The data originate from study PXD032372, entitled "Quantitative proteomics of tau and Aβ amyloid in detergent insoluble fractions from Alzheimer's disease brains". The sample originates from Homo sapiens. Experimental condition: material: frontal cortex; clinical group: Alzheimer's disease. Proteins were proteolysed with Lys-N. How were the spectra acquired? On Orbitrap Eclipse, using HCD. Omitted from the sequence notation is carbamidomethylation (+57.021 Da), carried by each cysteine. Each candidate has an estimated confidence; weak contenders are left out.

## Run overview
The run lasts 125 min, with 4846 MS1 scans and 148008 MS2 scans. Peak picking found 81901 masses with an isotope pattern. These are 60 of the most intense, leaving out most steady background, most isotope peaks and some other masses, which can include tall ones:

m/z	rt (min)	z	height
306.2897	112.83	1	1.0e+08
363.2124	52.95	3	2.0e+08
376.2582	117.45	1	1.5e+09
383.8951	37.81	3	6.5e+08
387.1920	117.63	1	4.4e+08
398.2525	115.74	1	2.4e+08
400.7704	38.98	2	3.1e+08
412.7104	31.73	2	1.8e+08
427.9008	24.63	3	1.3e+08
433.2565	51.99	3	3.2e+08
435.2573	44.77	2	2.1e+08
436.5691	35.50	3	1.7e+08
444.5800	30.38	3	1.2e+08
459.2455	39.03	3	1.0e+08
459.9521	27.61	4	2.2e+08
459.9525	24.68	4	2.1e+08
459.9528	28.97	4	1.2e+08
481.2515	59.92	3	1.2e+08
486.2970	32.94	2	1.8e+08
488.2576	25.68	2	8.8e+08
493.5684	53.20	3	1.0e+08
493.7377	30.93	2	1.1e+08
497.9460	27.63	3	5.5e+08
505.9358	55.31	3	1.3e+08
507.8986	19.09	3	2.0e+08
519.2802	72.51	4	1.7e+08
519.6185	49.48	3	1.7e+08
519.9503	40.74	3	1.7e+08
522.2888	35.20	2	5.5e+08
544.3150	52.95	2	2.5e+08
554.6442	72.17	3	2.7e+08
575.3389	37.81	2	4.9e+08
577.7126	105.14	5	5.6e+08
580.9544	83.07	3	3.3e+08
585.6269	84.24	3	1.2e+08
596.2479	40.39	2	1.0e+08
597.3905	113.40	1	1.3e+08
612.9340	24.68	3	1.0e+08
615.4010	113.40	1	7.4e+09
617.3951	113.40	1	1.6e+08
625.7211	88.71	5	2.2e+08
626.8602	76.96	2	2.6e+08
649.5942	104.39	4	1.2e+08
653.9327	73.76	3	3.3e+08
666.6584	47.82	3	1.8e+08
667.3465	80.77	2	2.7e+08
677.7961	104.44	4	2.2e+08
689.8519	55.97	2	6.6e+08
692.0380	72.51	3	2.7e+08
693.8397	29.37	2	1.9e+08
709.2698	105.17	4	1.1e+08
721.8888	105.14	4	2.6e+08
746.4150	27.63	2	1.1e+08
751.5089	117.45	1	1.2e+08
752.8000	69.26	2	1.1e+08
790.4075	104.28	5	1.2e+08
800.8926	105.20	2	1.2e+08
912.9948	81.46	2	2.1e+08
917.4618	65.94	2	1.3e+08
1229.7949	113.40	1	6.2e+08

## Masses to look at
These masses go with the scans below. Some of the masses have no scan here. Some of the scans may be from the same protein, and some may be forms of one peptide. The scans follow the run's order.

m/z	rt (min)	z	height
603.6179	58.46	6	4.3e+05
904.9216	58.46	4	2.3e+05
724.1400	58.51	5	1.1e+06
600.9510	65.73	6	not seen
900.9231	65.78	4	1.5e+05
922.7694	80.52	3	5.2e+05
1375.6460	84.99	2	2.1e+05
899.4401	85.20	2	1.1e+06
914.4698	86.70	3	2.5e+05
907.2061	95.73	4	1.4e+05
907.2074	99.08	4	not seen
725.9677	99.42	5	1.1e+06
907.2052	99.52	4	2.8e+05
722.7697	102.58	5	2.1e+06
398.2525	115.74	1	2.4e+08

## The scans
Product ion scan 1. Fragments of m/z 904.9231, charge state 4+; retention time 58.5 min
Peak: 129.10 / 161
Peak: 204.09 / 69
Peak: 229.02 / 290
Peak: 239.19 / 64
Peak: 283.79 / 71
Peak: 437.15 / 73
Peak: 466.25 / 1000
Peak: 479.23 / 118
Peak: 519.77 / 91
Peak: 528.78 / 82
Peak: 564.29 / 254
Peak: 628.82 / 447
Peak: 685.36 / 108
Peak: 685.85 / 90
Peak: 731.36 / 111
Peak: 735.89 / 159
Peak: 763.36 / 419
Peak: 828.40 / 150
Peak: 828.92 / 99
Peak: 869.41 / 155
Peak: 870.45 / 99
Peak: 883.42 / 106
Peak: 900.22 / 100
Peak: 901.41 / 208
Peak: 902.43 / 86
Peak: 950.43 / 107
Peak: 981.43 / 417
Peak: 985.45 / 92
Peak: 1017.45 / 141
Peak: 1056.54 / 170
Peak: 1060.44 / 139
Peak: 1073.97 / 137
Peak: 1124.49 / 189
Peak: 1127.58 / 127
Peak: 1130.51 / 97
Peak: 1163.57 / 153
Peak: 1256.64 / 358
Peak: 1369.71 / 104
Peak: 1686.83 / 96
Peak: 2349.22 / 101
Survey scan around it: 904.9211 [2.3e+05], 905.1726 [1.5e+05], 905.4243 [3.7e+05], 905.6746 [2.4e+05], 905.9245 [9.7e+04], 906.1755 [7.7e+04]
ID: KAYHEQLSVAEITNACFEPANQM(ox)VKCDPRHG, 0.90
Protein: Tubulin alpha-1B chain (TUBA1B, P68363) (or a close relative)
Peaks accounted for: 437.15 -> int. CFE; 466.25 -> y4; 479.23 -> b8^2+; 519.77 -> b9-H2O^2+; 528.78 -> b9^2+; 564.29 -> b10^2+; 628.82 -> b11^2+; 685.36 -> b12^2+; 731.36 -> y13-CH4SO^2+; 735.89 -> b13^2+; 763.36 -> y13^2+; 869.41 -> y7; 870.45 -> b7; 901.41 -> y15^2+; 981.43 -> y16^2+; 1056.54 -> b9; 1073.97 -> y18^2+; 1124.49 -> y19^2+; 1127.58 -> b10; 1256.64 -> b11; 1369.71 -> b12

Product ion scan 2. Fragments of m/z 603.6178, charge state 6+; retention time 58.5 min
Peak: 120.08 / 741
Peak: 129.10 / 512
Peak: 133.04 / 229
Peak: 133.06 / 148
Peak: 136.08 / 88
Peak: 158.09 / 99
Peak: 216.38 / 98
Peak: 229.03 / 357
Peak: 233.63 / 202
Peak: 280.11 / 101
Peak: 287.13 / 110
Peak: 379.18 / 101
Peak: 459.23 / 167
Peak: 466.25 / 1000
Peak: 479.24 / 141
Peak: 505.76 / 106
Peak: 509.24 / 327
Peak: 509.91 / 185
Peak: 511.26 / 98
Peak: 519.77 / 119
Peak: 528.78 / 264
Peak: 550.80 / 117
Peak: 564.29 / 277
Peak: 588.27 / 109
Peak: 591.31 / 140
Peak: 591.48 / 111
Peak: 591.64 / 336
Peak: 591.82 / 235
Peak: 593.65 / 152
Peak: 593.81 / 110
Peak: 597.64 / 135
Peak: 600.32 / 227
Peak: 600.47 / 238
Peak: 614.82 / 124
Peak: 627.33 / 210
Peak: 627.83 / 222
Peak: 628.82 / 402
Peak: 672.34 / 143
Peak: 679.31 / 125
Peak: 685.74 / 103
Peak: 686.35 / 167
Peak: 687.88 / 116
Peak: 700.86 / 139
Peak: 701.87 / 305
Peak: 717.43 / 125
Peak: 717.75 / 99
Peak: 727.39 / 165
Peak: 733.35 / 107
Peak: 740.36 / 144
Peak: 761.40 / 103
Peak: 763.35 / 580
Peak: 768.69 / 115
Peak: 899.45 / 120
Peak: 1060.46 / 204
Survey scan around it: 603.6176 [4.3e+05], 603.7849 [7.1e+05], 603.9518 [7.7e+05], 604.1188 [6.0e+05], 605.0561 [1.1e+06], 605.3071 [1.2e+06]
Same neutral mass as scan 1, at another charge and at about the same time. Recurring here: that scan's b8^2+, b9^2+, b10^2+, b11^2+, y4 and y13^2+.
ID: KAYHEQLSVAEITNACFEPANQM(ox)VKCDPRHG, 0.90
Protein: Tubulin alpha-1B chain (TUBA1B, P68363) (or a close relative)
Peaks accounted for: 120.08 -> F immonium; 133.04 -> C(cam) immonium; 136.08 -> Y immonium; 233.63 -> y4^2+; 287.13 -> int. TNA; 379.18 -> b6^2+; 466.25 -> y4; 479.24 -> b8^2+; 509.24 -> y13^3+; 519.77 -> b9-H2O^2+; 528.78 -> b9^2+; 564.29 -> b10^2+; 628.82 -> b11^2+; 679.31 -> y11^2+; 763.35 -> y13^2+

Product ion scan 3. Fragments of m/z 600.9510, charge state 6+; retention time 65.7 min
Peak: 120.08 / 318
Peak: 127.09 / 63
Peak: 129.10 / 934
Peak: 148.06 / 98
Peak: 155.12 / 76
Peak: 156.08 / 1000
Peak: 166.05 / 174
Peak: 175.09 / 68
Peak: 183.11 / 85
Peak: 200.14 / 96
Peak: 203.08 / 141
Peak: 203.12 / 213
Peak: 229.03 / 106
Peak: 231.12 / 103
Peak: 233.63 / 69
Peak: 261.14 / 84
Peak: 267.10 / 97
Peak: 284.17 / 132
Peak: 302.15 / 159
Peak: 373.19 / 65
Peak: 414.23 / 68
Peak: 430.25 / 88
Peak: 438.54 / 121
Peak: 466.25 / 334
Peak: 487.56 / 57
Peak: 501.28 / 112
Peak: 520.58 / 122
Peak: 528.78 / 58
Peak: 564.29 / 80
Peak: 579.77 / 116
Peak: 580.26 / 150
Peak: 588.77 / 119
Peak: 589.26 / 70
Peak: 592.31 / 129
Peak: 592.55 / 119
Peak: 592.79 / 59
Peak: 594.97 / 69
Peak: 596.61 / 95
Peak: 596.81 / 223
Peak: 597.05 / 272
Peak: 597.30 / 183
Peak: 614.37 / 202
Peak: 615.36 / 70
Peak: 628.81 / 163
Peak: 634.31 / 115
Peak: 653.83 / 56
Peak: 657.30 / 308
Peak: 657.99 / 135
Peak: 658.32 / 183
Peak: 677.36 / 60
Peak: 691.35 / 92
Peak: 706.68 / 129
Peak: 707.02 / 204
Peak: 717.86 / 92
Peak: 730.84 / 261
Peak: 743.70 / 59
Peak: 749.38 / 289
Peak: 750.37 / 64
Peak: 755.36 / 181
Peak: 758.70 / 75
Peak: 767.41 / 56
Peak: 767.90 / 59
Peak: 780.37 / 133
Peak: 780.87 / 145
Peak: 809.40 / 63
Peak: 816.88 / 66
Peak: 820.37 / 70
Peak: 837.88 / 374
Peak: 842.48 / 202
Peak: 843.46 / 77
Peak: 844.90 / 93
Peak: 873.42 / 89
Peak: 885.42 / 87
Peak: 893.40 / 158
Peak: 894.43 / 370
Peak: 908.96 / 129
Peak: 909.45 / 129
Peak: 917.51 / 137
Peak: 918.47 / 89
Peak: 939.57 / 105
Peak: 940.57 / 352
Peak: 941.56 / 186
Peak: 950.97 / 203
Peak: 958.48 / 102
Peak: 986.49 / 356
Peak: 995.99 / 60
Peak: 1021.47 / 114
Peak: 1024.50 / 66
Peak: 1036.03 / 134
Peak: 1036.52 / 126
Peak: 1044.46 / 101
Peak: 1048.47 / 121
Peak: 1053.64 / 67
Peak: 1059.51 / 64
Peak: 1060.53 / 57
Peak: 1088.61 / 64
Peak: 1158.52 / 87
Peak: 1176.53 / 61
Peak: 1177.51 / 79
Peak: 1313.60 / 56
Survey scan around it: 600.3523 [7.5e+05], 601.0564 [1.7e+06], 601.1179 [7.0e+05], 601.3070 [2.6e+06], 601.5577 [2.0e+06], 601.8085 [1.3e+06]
Compared with scan 2, this peptide measures about 16.00 Da lighter. Shared peaks include scan 2's b9^2+, b10^2+, b11^2+, y4 and y4^2+. Moved by the same mass, divided by the ion's charge: scan 2's y13^2+ to 755.36.
ID: KAYHEQLSVAEITNACFEPANQMVKCDPRHG, 0.60
Protein: Tubulin alpha-1B chain (TUBA1B, P68363) (or a close relative), if the peptide is right
Peaks accounted for: 120.08 -> F immonium; 183.11 -> b2-NH3; 200.14 -> b2; 233.63 -> y4^2+; 466.25 -> y4; 528.78 -> b9^2+; 564.29 -> b10^2+; 628.81 -> b11^2+; 755.36 -> y13^2+; 893.40 -> y15^2+; 1313.60 -> y23-H2O^2+
Another precursor seems to contribute: KAMVALIDVFHQYSGREGDKH, 4+, precursor 601.06. Ions: 156.08 -> y1; 284.17 -> y2; 430.25 -> b4; 501.28 -> b5; 614.37 -> b6; 842.48 -> b8; 1048.47 -> y9; 1088.61 -> b10; 1176.53 -> y10

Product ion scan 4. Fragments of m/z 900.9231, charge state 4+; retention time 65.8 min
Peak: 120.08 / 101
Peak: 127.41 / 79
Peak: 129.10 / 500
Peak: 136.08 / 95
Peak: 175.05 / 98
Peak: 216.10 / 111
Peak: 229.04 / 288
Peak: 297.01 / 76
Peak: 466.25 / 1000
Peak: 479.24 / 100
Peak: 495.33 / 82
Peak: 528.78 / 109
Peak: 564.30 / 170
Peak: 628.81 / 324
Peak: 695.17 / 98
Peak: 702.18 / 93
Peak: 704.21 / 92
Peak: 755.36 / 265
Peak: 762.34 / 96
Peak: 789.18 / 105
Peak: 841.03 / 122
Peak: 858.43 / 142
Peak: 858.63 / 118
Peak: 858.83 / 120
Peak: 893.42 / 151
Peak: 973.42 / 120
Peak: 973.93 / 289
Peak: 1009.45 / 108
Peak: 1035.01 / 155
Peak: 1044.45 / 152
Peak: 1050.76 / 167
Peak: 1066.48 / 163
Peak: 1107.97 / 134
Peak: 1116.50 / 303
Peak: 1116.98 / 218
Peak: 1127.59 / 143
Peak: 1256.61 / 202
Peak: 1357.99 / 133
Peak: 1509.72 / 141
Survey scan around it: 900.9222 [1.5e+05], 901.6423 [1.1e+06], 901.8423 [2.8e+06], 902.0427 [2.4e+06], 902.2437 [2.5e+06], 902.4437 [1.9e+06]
Relative to scan 2, this peptide measures about 16.00 Da lighter. The peaks in common include scan 2's b8^2+, b9^2+, b10^2+, b11^2+ and y4. Moved by the same mass, divided by the ion's charge: scan 2's y13^2+ to 755.36.
ID: KAYHEQLSVAEITNACFEPANQMVKCDPRHG, 0.90
Protein: Tubulin alpha-1B chain (TUBA1B, P68363) (or a close relative)
Peaks accounted for: 120.08 -> F immonium; 136.08 -> Y immonium; 216.10 -> int. TN; 466.25 -> y4; 479.24 -> b8^2+; 528.78 -> b9^2+; 564.30 -> b10^2+; 628.81 -> b11^2+; 755.36 -> y13^2+; 893.42 -> y15^2+; 973.42 -> y16^2+; 1107.97 -> y19-NH3^2+; 1116.50 -> y19^2+; 1127.59 -> b10; 1256.61 -> b11; 1509.72 -> y13

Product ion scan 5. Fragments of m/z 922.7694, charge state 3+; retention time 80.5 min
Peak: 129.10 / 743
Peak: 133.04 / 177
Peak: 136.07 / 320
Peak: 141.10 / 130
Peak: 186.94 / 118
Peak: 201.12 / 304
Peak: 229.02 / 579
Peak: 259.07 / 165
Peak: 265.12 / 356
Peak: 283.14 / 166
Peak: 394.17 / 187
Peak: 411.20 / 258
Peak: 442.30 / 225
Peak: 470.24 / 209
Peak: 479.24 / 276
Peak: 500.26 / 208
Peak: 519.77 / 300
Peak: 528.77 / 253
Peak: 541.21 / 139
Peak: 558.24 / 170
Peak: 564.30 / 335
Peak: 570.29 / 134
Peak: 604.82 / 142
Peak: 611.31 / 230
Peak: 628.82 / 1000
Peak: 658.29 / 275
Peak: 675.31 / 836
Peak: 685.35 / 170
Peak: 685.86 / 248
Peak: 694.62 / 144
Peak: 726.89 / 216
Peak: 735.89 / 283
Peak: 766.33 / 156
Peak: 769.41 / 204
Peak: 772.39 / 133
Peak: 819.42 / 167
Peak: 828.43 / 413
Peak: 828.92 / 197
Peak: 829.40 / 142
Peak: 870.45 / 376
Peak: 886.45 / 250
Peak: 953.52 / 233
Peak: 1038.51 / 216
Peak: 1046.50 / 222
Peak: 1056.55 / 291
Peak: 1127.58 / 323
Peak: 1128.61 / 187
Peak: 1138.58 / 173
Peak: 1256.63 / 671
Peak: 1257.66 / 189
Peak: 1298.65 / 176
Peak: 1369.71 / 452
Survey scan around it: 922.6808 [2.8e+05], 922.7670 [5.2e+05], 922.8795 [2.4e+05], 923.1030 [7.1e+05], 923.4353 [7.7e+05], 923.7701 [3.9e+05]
Against scan 2, the neutral mass is about 850.38 Da lighter. Shared peaks include scan 2's b8^2+, b9^2+, b10^2+ and b11^2+.
ID: KAYHEQLSVAEITNACFEPANQM(ox)V, 0.90
Protein: Tubulin alpha-1B chain (TUBA1B, P68363) (or a close relative)
Peaks accounted for: 133.04 -> C(cam) immonium; 136.07 -> Y immonium; 201.12 -> y2-CH4SO; 265.12 -> y2; 283.14 -> int. PAN; 411.20 -> int. PANQ; 470.24 -> b8-H2O^2+; 479.24 -> b8^2+; 500.26 -> b4; 519.77 -> b9-H2O^2+; 528.77 -> b9^2+; 558.24 -> int. PANQM(ox); 564.30 -> b10^2+; 628.82 -> b11^2+; 658.29 -> y6-NH3; 675.31 -> y6; 685.35 -> b12^2+; 685.86 -> b12^2+ isotope; 726.89 -> b13-H2O^2+; 735.89 -> b13^2+; 819.42 -> b15-H2O^2+; 828.43 -> b15^2+; 870.45 -> b7; 1046.50 -> b18^2+; 1056.55 -> b9; 1127.58 -> b10; 1256.63 -> b11; 1369.71 -> b12

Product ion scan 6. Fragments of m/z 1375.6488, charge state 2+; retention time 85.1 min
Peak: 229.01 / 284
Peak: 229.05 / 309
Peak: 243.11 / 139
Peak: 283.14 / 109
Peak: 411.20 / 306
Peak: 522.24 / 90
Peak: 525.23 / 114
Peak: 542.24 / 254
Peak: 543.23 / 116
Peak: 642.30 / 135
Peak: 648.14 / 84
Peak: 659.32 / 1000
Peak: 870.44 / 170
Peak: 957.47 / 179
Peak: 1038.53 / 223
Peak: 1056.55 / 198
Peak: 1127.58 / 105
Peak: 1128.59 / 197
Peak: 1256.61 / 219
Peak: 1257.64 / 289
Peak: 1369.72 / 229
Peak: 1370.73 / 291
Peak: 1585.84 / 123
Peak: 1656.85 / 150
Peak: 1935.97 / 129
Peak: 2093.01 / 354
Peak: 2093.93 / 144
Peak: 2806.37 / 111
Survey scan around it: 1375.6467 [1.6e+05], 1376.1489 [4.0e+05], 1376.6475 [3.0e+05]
Compared with scan 5, the neutral mass is about 16.00 Da lighter. Recurring here: scan 5's b7, b9, b10, b11 and b12. Shifted by that mass: scan 5's y6 to 659.32.
ID: KAYHEQLSVAEITNACFEPANQMV, 0.90
Protein: Tubulin alpha-1B chain (TUBA1B, P68363) (or a close relative)
Peaks accounted for: 243.11 -> int. NQ; 283.14 -> int. PAN; 411.20 -> int. PANQ; 542.24 -> int. PANQM; 659.32 -> y6; 870.44 -> b7; 957.47 -> b8; 1038.53 -> b9-H2O; 1056.55 -> b9; 1127.58 -> b10; 1256.61 -> b11; 1369.72 -> b12; 1370.73 -> b12 isotope

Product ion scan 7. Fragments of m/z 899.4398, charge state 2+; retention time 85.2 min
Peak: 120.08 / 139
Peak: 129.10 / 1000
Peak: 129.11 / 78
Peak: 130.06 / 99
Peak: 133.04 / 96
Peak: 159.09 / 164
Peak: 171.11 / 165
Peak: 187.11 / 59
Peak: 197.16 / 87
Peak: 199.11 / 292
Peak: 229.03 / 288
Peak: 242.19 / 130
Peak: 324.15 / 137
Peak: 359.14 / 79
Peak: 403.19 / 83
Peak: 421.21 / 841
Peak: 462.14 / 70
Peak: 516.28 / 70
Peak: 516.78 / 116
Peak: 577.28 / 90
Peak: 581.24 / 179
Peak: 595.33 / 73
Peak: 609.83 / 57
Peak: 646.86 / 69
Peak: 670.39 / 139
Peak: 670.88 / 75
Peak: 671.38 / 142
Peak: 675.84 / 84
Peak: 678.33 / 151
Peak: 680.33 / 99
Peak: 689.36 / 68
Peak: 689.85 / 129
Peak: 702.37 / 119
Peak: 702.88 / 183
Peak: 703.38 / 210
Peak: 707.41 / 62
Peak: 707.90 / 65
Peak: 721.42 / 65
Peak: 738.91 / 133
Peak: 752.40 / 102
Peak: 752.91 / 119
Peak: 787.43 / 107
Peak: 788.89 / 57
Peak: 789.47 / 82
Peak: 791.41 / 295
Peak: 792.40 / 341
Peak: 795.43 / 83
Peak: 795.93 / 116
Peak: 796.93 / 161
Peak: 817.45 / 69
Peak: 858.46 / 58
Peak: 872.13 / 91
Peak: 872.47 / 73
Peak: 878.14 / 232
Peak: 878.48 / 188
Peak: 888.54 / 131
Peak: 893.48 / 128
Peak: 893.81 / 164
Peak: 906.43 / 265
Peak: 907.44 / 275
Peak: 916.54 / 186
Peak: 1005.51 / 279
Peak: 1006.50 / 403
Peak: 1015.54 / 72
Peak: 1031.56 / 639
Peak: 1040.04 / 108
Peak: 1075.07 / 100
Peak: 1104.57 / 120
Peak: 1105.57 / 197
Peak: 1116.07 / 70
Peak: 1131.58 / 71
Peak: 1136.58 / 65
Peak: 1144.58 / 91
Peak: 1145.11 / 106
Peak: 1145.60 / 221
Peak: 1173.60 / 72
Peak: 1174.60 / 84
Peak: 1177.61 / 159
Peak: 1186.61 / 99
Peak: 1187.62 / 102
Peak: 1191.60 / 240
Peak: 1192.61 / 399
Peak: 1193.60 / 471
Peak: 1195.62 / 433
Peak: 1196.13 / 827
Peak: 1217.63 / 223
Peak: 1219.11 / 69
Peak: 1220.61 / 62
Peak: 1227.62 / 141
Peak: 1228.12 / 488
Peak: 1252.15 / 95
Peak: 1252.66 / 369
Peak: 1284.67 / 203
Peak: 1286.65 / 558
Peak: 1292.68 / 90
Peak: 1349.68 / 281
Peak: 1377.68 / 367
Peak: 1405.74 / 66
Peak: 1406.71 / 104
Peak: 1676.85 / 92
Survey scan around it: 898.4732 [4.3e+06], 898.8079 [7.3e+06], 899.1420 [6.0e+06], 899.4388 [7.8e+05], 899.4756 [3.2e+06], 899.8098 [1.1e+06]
ID: not identified

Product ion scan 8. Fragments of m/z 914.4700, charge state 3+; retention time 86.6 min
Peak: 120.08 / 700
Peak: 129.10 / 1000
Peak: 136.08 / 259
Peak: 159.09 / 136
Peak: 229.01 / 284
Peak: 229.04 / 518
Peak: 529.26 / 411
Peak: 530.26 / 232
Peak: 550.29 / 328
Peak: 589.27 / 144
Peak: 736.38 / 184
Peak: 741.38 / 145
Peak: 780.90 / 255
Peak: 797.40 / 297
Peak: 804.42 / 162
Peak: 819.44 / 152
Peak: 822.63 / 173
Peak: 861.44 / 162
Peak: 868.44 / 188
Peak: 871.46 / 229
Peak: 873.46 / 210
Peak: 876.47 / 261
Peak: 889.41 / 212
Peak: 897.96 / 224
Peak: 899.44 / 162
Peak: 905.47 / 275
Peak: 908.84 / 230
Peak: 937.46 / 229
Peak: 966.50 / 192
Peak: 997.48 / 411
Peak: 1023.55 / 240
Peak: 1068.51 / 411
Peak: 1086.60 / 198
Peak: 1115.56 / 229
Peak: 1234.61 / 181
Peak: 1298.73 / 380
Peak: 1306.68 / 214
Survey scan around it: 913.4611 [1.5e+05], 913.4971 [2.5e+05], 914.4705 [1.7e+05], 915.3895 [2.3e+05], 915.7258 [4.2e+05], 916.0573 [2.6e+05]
ID: KVQRAVCMLSNTTAIAEAWARLDH, 0.90
Protein: Tubulin alpha-1B chain (TUBA1B, P68363) (or a close relative)
Peaks accounted for: 159.09 -> W immonium; 736.38 -> b13-H2O^2+; 780.90 -> b14^2+; 797.40 -> y6; 868.44 -> y7; 997.48 -> y8; 1068.51 -> y9; 1086.60 -> b9; 1115.56 -> y20^2+

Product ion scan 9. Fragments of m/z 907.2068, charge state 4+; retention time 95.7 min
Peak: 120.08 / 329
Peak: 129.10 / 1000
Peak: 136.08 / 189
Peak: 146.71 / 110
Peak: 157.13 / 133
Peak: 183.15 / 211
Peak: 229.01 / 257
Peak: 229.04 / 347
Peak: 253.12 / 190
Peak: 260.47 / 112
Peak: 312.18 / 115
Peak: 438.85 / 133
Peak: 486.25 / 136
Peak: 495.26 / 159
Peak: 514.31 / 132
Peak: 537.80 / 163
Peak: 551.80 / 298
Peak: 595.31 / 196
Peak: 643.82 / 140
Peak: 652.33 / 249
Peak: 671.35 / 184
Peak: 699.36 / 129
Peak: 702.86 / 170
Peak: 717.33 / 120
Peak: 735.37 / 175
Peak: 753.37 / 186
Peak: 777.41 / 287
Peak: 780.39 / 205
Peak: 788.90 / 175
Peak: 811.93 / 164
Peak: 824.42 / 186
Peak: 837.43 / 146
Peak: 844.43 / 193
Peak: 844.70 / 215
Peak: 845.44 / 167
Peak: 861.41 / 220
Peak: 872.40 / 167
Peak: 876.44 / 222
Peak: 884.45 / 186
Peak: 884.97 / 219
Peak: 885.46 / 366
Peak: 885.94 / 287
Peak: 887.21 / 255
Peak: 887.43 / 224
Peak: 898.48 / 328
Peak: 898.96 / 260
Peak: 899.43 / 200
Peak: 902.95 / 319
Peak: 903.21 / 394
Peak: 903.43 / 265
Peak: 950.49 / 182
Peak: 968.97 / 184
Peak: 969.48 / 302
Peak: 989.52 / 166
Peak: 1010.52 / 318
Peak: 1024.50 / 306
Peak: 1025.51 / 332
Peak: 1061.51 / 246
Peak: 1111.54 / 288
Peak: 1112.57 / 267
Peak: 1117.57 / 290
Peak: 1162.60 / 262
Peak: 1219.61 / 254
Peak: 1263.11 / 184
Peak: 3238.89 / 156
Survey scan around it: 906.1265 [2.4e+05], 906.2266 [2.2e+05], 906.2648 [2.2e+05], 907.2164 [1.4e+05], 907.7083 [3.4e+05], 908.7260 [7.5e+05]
ID: KVQRAVCM(ox)LSNTTAIAEAWARLDHKFDLMYA, 0.90
Protein: Tubulin alpha-1B chain (TUBA1B, P68363) (or a close relative)
Peaks accounted for: 120.08 -> F immonium; 136.08 -> Y immonium; 253.12 -> y2; 486.25 -> b8-H2O^2+; 495.26 -> b8^2+; 551.80 -> b9^2+; 595.31 -> b10^2+; 643.82 -> b11-NH3^2+; 652.33 -> b11^2+; 702.86 -> b12^2+; 753.37 -> b13^2+; 780.39 -> b14-NH3^2+; 788.90 -> b14^2+; 824.42 -> y13-H2O^2+; 845.44 -> b15^2+; 887.43 -> y7; 902.95 -> precursor-NH3^4+; 903.21 -> precursor-NH3^4+ isotope; 968.97 -> y16^2+; 1024.50 -> y8; 1025.51 -> y17^2+; 1111.54 -> y19^2+

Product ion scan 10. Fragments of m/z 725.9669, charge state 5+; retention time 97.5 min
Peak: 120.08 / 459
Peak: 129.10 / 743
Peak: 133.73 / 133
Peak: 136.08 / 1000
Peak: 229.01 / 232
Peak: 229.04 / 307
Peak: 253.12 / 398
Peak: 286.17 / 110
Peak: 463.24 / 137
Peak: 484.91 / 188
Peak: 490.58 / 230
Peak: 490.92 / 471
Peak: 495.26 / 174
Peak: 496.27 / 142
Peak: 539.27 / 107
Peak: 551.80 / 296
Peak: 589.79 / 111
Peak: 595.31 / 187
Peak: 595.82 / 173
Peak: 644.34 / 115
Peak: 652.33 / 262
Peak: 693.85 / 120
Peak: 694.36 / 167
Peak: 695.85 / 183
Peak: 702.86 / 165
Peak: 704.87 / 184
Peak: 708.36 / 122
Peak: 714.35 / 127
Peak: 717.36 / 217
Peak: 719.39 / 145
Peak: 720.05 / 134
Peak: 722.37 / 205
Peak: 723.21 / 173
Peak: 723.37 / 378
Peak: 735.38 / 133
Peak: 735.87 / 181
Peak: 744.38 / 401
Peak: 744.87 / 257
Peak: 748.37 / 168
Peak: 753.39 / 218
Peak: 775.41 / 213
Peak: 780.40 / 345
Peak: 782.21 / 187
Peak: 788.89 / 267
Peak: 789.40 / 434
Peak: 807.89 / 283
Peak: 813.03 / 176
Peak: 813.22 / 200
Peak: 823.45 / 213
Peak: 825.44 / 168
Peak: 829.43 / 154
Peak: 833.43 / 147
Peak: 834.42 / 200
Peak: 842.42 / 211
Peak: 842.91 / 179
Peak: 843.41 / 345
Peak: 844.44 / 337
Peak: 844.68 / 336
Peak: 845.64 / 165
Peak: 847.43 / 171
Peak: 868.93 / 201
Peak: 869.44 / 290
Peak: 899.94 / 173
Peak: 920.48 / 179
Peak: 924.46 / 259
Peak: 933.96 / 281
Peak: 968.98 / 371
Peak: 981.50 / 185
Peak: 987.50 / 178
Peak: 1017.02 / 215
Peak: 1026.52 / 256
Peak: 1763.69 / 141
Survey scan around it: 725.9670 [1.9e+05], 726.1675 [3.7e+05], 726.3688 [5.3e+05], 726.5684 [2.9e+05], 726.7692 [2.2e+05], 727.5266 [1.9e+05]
The same neutral mass as scan 9, in a different charge state, but 2 min later. The peaks in common include that scan's b9^2+, b10^2+, b11^2+, b12^2+, b13^2+, b14^2+, y2 and y16^2+.
ID: KVQRAVCM(ox)LSNTTAIAEAWARLDHKFDLMYA, 0.90
Protein: Tubulin alpha-1B chain (TUBA1B, P68363) (or a close relative)
Peaks accounted for: 120.08 -> F immonium; 136.08 -> Y immonium; 253.12 -> y2; 495.26 -> b8^2+; 551.80 -> b9^2+; 595.31 -> b10^2+; 652.33 -> b11^2+; 693.85 -> b12-H2O^2+; 694.36 -> b12-NH3^2+; 695.85 -> y11-H2O^2+; 702.86 -> b12^2+; 722.37 -> precursor-H2O^5+; 744.38 -> b13-H2O^2+; 744.87 -> b13-NH3^2+; 753.39 -> b13^2+; 780.40 -> b14-NH3^2+; 788.89 -> b14^2+; 825.44 -> b7-NH3; 833.43 -> y13^2+; 868.93 -> y14^2+; 924.46 -> y15-H2O^2+; 968.98 -> y16^2+

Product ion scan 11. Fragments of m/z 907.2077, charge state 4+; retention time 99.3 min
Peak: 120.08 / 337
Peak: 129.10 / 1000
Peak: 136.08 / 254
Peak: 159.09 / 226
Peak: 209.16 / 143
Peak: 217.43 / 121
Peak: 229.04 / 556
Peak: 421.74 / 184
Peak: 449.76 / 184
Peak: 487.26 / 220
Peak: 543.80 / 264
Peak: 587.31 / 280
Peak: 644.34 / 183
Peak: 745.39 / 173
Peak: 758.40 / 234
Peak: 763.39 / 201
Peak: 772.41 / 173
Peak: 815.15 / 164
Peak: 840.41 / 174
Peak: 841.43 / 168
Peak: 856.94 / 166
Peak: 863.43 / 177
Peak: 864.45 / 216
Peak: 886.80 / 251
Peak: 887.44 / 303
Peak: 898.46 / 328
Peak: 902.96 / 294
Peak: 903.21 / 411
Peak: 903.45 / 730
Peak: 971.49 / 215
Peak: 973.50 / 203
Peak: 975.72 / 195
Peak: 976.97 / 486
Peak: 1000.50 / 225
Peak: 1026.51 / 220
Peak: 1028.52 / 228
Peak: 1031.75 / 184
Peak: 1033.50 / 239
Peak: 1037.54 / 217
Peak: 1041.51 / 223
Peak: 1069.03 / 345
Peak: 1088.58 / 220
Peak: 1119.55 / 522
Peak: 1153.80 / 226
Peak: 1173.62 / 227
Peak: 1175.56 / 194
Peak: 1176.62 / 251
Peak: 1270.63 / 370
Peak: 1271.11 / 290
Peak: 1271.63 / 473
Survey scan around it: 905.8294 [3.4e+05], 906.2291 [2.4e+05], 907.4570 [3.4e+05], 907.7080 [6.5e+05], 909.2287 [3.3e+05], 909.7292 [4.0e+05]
ID: KVQRAVCMLSNTTAIAEAWARLDHKFDLM(ox)YA, 0.90
Protein: Tubulin alpha-1B chain (TUBA1B, P68363) (or a close relative)
Peaks accounted for: 120.08 -> F immonium; 136.08 -> Y immonium; 159.09 -> W immonium; 421.74 -> b7^2+; 487.26 -> b8^2+; 543.80 -> b9^2+; 587.31 -> b10^2+; 644.34 -> b11^2+; 745.39 -> b13^2+; 864.45 -> b16-NH3^2+; 902.96 -> precursor-NH3^4+; 903.21 -> precursor-NH3^4+ isotope; 903.45 -> precursor-NH3^4+ 2nd isotope; 973.50 -> b8; 976.97 -> y16^2+; 1033.50 -> y17^2+; 1069.03 -> y18^2+; 1119.55 -> y19^2+; 1173.62 -> b10; 1270.63 -> y22^2+

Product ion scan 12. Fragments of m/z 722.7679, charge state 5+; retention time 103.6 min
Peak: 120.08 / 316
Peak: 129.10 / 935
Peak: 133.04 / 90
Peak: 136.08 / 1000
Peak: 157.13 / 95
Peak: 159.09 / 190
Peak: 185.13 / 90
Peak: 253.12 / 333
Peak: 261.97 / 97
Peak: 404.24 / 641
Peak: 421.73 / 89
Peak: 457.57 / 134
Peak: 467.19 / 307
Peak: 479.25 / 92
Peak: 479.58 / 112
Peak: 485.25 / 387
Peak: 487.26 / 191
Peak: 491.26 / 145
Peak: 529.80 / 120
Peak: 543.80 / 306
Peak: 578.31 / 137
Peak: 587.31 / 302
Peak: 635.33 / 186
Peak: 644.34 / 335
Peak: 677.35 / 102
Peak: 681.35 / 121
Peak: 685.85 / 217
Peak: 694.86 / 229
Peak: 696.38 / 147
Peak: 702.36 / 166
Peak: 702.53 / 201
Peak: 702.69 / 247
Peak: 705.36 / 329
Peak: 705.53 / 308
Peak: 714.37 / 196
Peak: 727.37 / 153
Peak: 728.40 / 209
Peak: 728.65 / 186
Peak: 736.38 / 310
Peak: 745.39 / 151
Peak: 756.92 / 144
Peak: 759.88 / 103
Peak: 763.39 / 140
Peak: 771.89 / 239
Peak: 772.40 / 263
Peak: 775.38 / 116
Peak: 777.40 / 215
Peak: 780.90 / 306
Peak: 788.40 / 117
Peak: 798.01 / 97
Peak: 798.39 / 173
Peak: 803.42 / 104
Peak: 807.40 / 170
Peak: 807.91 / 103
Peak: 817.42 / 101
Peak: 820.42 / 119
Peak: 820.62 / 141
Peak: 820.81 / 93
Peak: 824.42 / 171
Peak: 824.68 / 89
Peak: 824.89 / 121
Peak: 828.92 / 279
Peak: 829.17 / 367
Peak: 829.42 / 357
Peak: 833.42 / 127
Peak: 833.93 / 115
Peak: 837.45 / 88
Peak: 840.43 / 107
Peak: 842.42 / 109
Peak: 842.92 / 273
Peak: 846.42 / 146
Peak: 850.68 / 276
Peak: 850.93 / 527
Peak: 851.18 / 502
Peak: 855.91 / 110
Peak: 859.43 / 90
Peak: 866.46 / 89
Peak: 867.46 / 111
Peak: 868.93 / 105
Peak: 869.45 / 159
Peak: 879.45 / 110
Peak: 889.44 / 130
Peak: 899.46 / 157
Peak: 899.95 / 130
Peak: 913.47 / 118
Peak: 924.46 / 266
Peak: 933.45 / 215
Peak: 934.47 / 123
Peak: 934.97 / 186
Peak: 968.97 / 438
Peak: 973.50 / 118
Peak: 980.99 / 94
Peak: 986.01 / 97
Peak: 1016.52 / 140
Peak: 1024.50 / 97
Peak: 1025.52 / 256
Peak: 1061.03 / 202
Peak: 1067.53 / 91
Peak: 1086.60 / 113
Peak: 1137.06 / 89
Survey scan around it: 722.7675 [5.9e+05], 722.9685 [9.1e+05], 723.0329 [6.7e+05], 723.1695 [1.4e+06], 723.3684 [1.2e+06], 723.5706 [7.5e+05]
Against scan 9, this peptide measures about 15.99 Da lighter. The peaks in common include that scan's y2, y8, y16^2+ and y17^2+. Shifted by that mass, divided by the ion's charge: that scan's b8^2+ to 487.26, b9^2+ to 543.80, b10^2+ to 587.31, b11^2+ to 644.34, b12^2+ to 694.86.
ID: KVQRAVCMLSNTTAIAEAWARLDHKFDLMYA, 0.99
Protein: Tubulin alpha-1B chain (TUBA1B, P68363) (or a close relative)
Peaks accounted for: 120.08 -> F immonium; 133.04 -> C(cam) immonium; 136.08 -> Y immonium; 159.09 -> W immonium; 253.12 -> y2; 421.73 -> b7^2+; 487.26 -> b8^2+; 543.80 -> b9^2+; 578.31 -> b10-H2O^2+; 587.31 -> b10^2+; 635.33 -> b11-H2O^2+; 644.34 -> b11^2+; 685.85 -> b12-H2O^2+; 694.86 -> b12^2+; 736.38 -> b13-H2O^2+; 745.39 -> b13^2+; 771.89 -> b14-H2O^2+; 772.40 -> b14-NH3^2+; 780.90 -> b14^2+; 824.42 -> b22^3+; 824.89 -> y13-NH3^2+; 828.92 -> b15-NH3^2+; 829.42 -> b15-NH3^2+ isotope; 833.42 -> y13^2+; 837.45 -> b15^2+; 868.93 -> y14^2+; 924.46 -> y15-H2O^2+; 933.45 -> y15^2+; 968.97 -> y16^2+; 973.50 -> b8; 1016.52 -> y17-H2O^2+; 1024.50 -> y8; 1025.52 -> y17^2+; 1061.03 -> y18^2+; 1086.60 -> b9

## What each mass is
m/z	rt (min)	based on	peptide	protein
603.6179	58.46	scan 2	KAYHEQLSVAEITNACFEPANQM(ox)VKCDPRHG	TUBA1B (or a close relative)
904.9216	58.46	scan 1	KAYHEQLSVAEITNACFEPANQM(ox)VKCDPRHG	TUBA1B (or a close relative)
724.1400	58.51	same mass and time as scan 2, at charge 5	KAYHEQLSVAEITNACFEPANQM(ox)VKCDPRHG	TUBA1B (or a close relative)
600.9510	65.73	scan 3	KAYHEQLSVAEITNACFEPANQMVKCDPRHG (uncertain)	TUBA1B (or a close relative), if the peptide is right
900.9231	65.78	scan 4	KAYHEQLSVAEITNACFEPANQMVKCDPRHG	TUBA1B (or a close relative)
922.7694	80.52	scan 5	KAYHEQLSVAEITNACFEPANQM(ox)V	TUBA1B (or a close relative)
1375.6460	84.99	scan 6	KAYHEQLSVAEITNACFEPANQMV	TUBA1B (or a close relative)
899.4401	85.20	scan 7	unlabelled	-
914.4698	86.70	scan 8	KVQRAVCMLSNTTAIAEAWARLDH	TUBA1B (or a close relative)
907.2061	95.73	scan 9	KVQRAVCM(ox)LSNTTAIAEAWARLDHKFDLMYA	TUBA1B (or a close relative)
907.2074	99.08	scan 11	KVQRAVCMLSNTTAIAEAWARLDHKFDLM(ox)YA	TUBA1B (or a close relative)
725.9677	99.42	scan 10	KVQRAVCM(ox)LSNTTAIAEAWARLDHKFDLMYA	TUBA1B (or a close relative)
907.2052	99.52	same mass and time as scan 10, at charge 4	KVQRAVCM(ox)LSNTTAIAEAWARLDHKFDLMYA	TUBA1B (or a close relative)
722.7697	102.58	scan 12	KVQRAVCMLSNTTAIAEAWARLDHKFDLMYA	TUBA1B (or a close relative)
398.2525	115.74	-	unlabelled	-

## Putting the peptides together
- Scans 1, 2, 4, 5, 6, 8, 9, 10, 11 and 12: 4 peptides of Tubulin alpha-1B chain (TUBA1B, P68363). These scans cover residues 280-310 and 370-400 of its 451 residues. Each could also come from a close relative. Scan 3 may belong here too.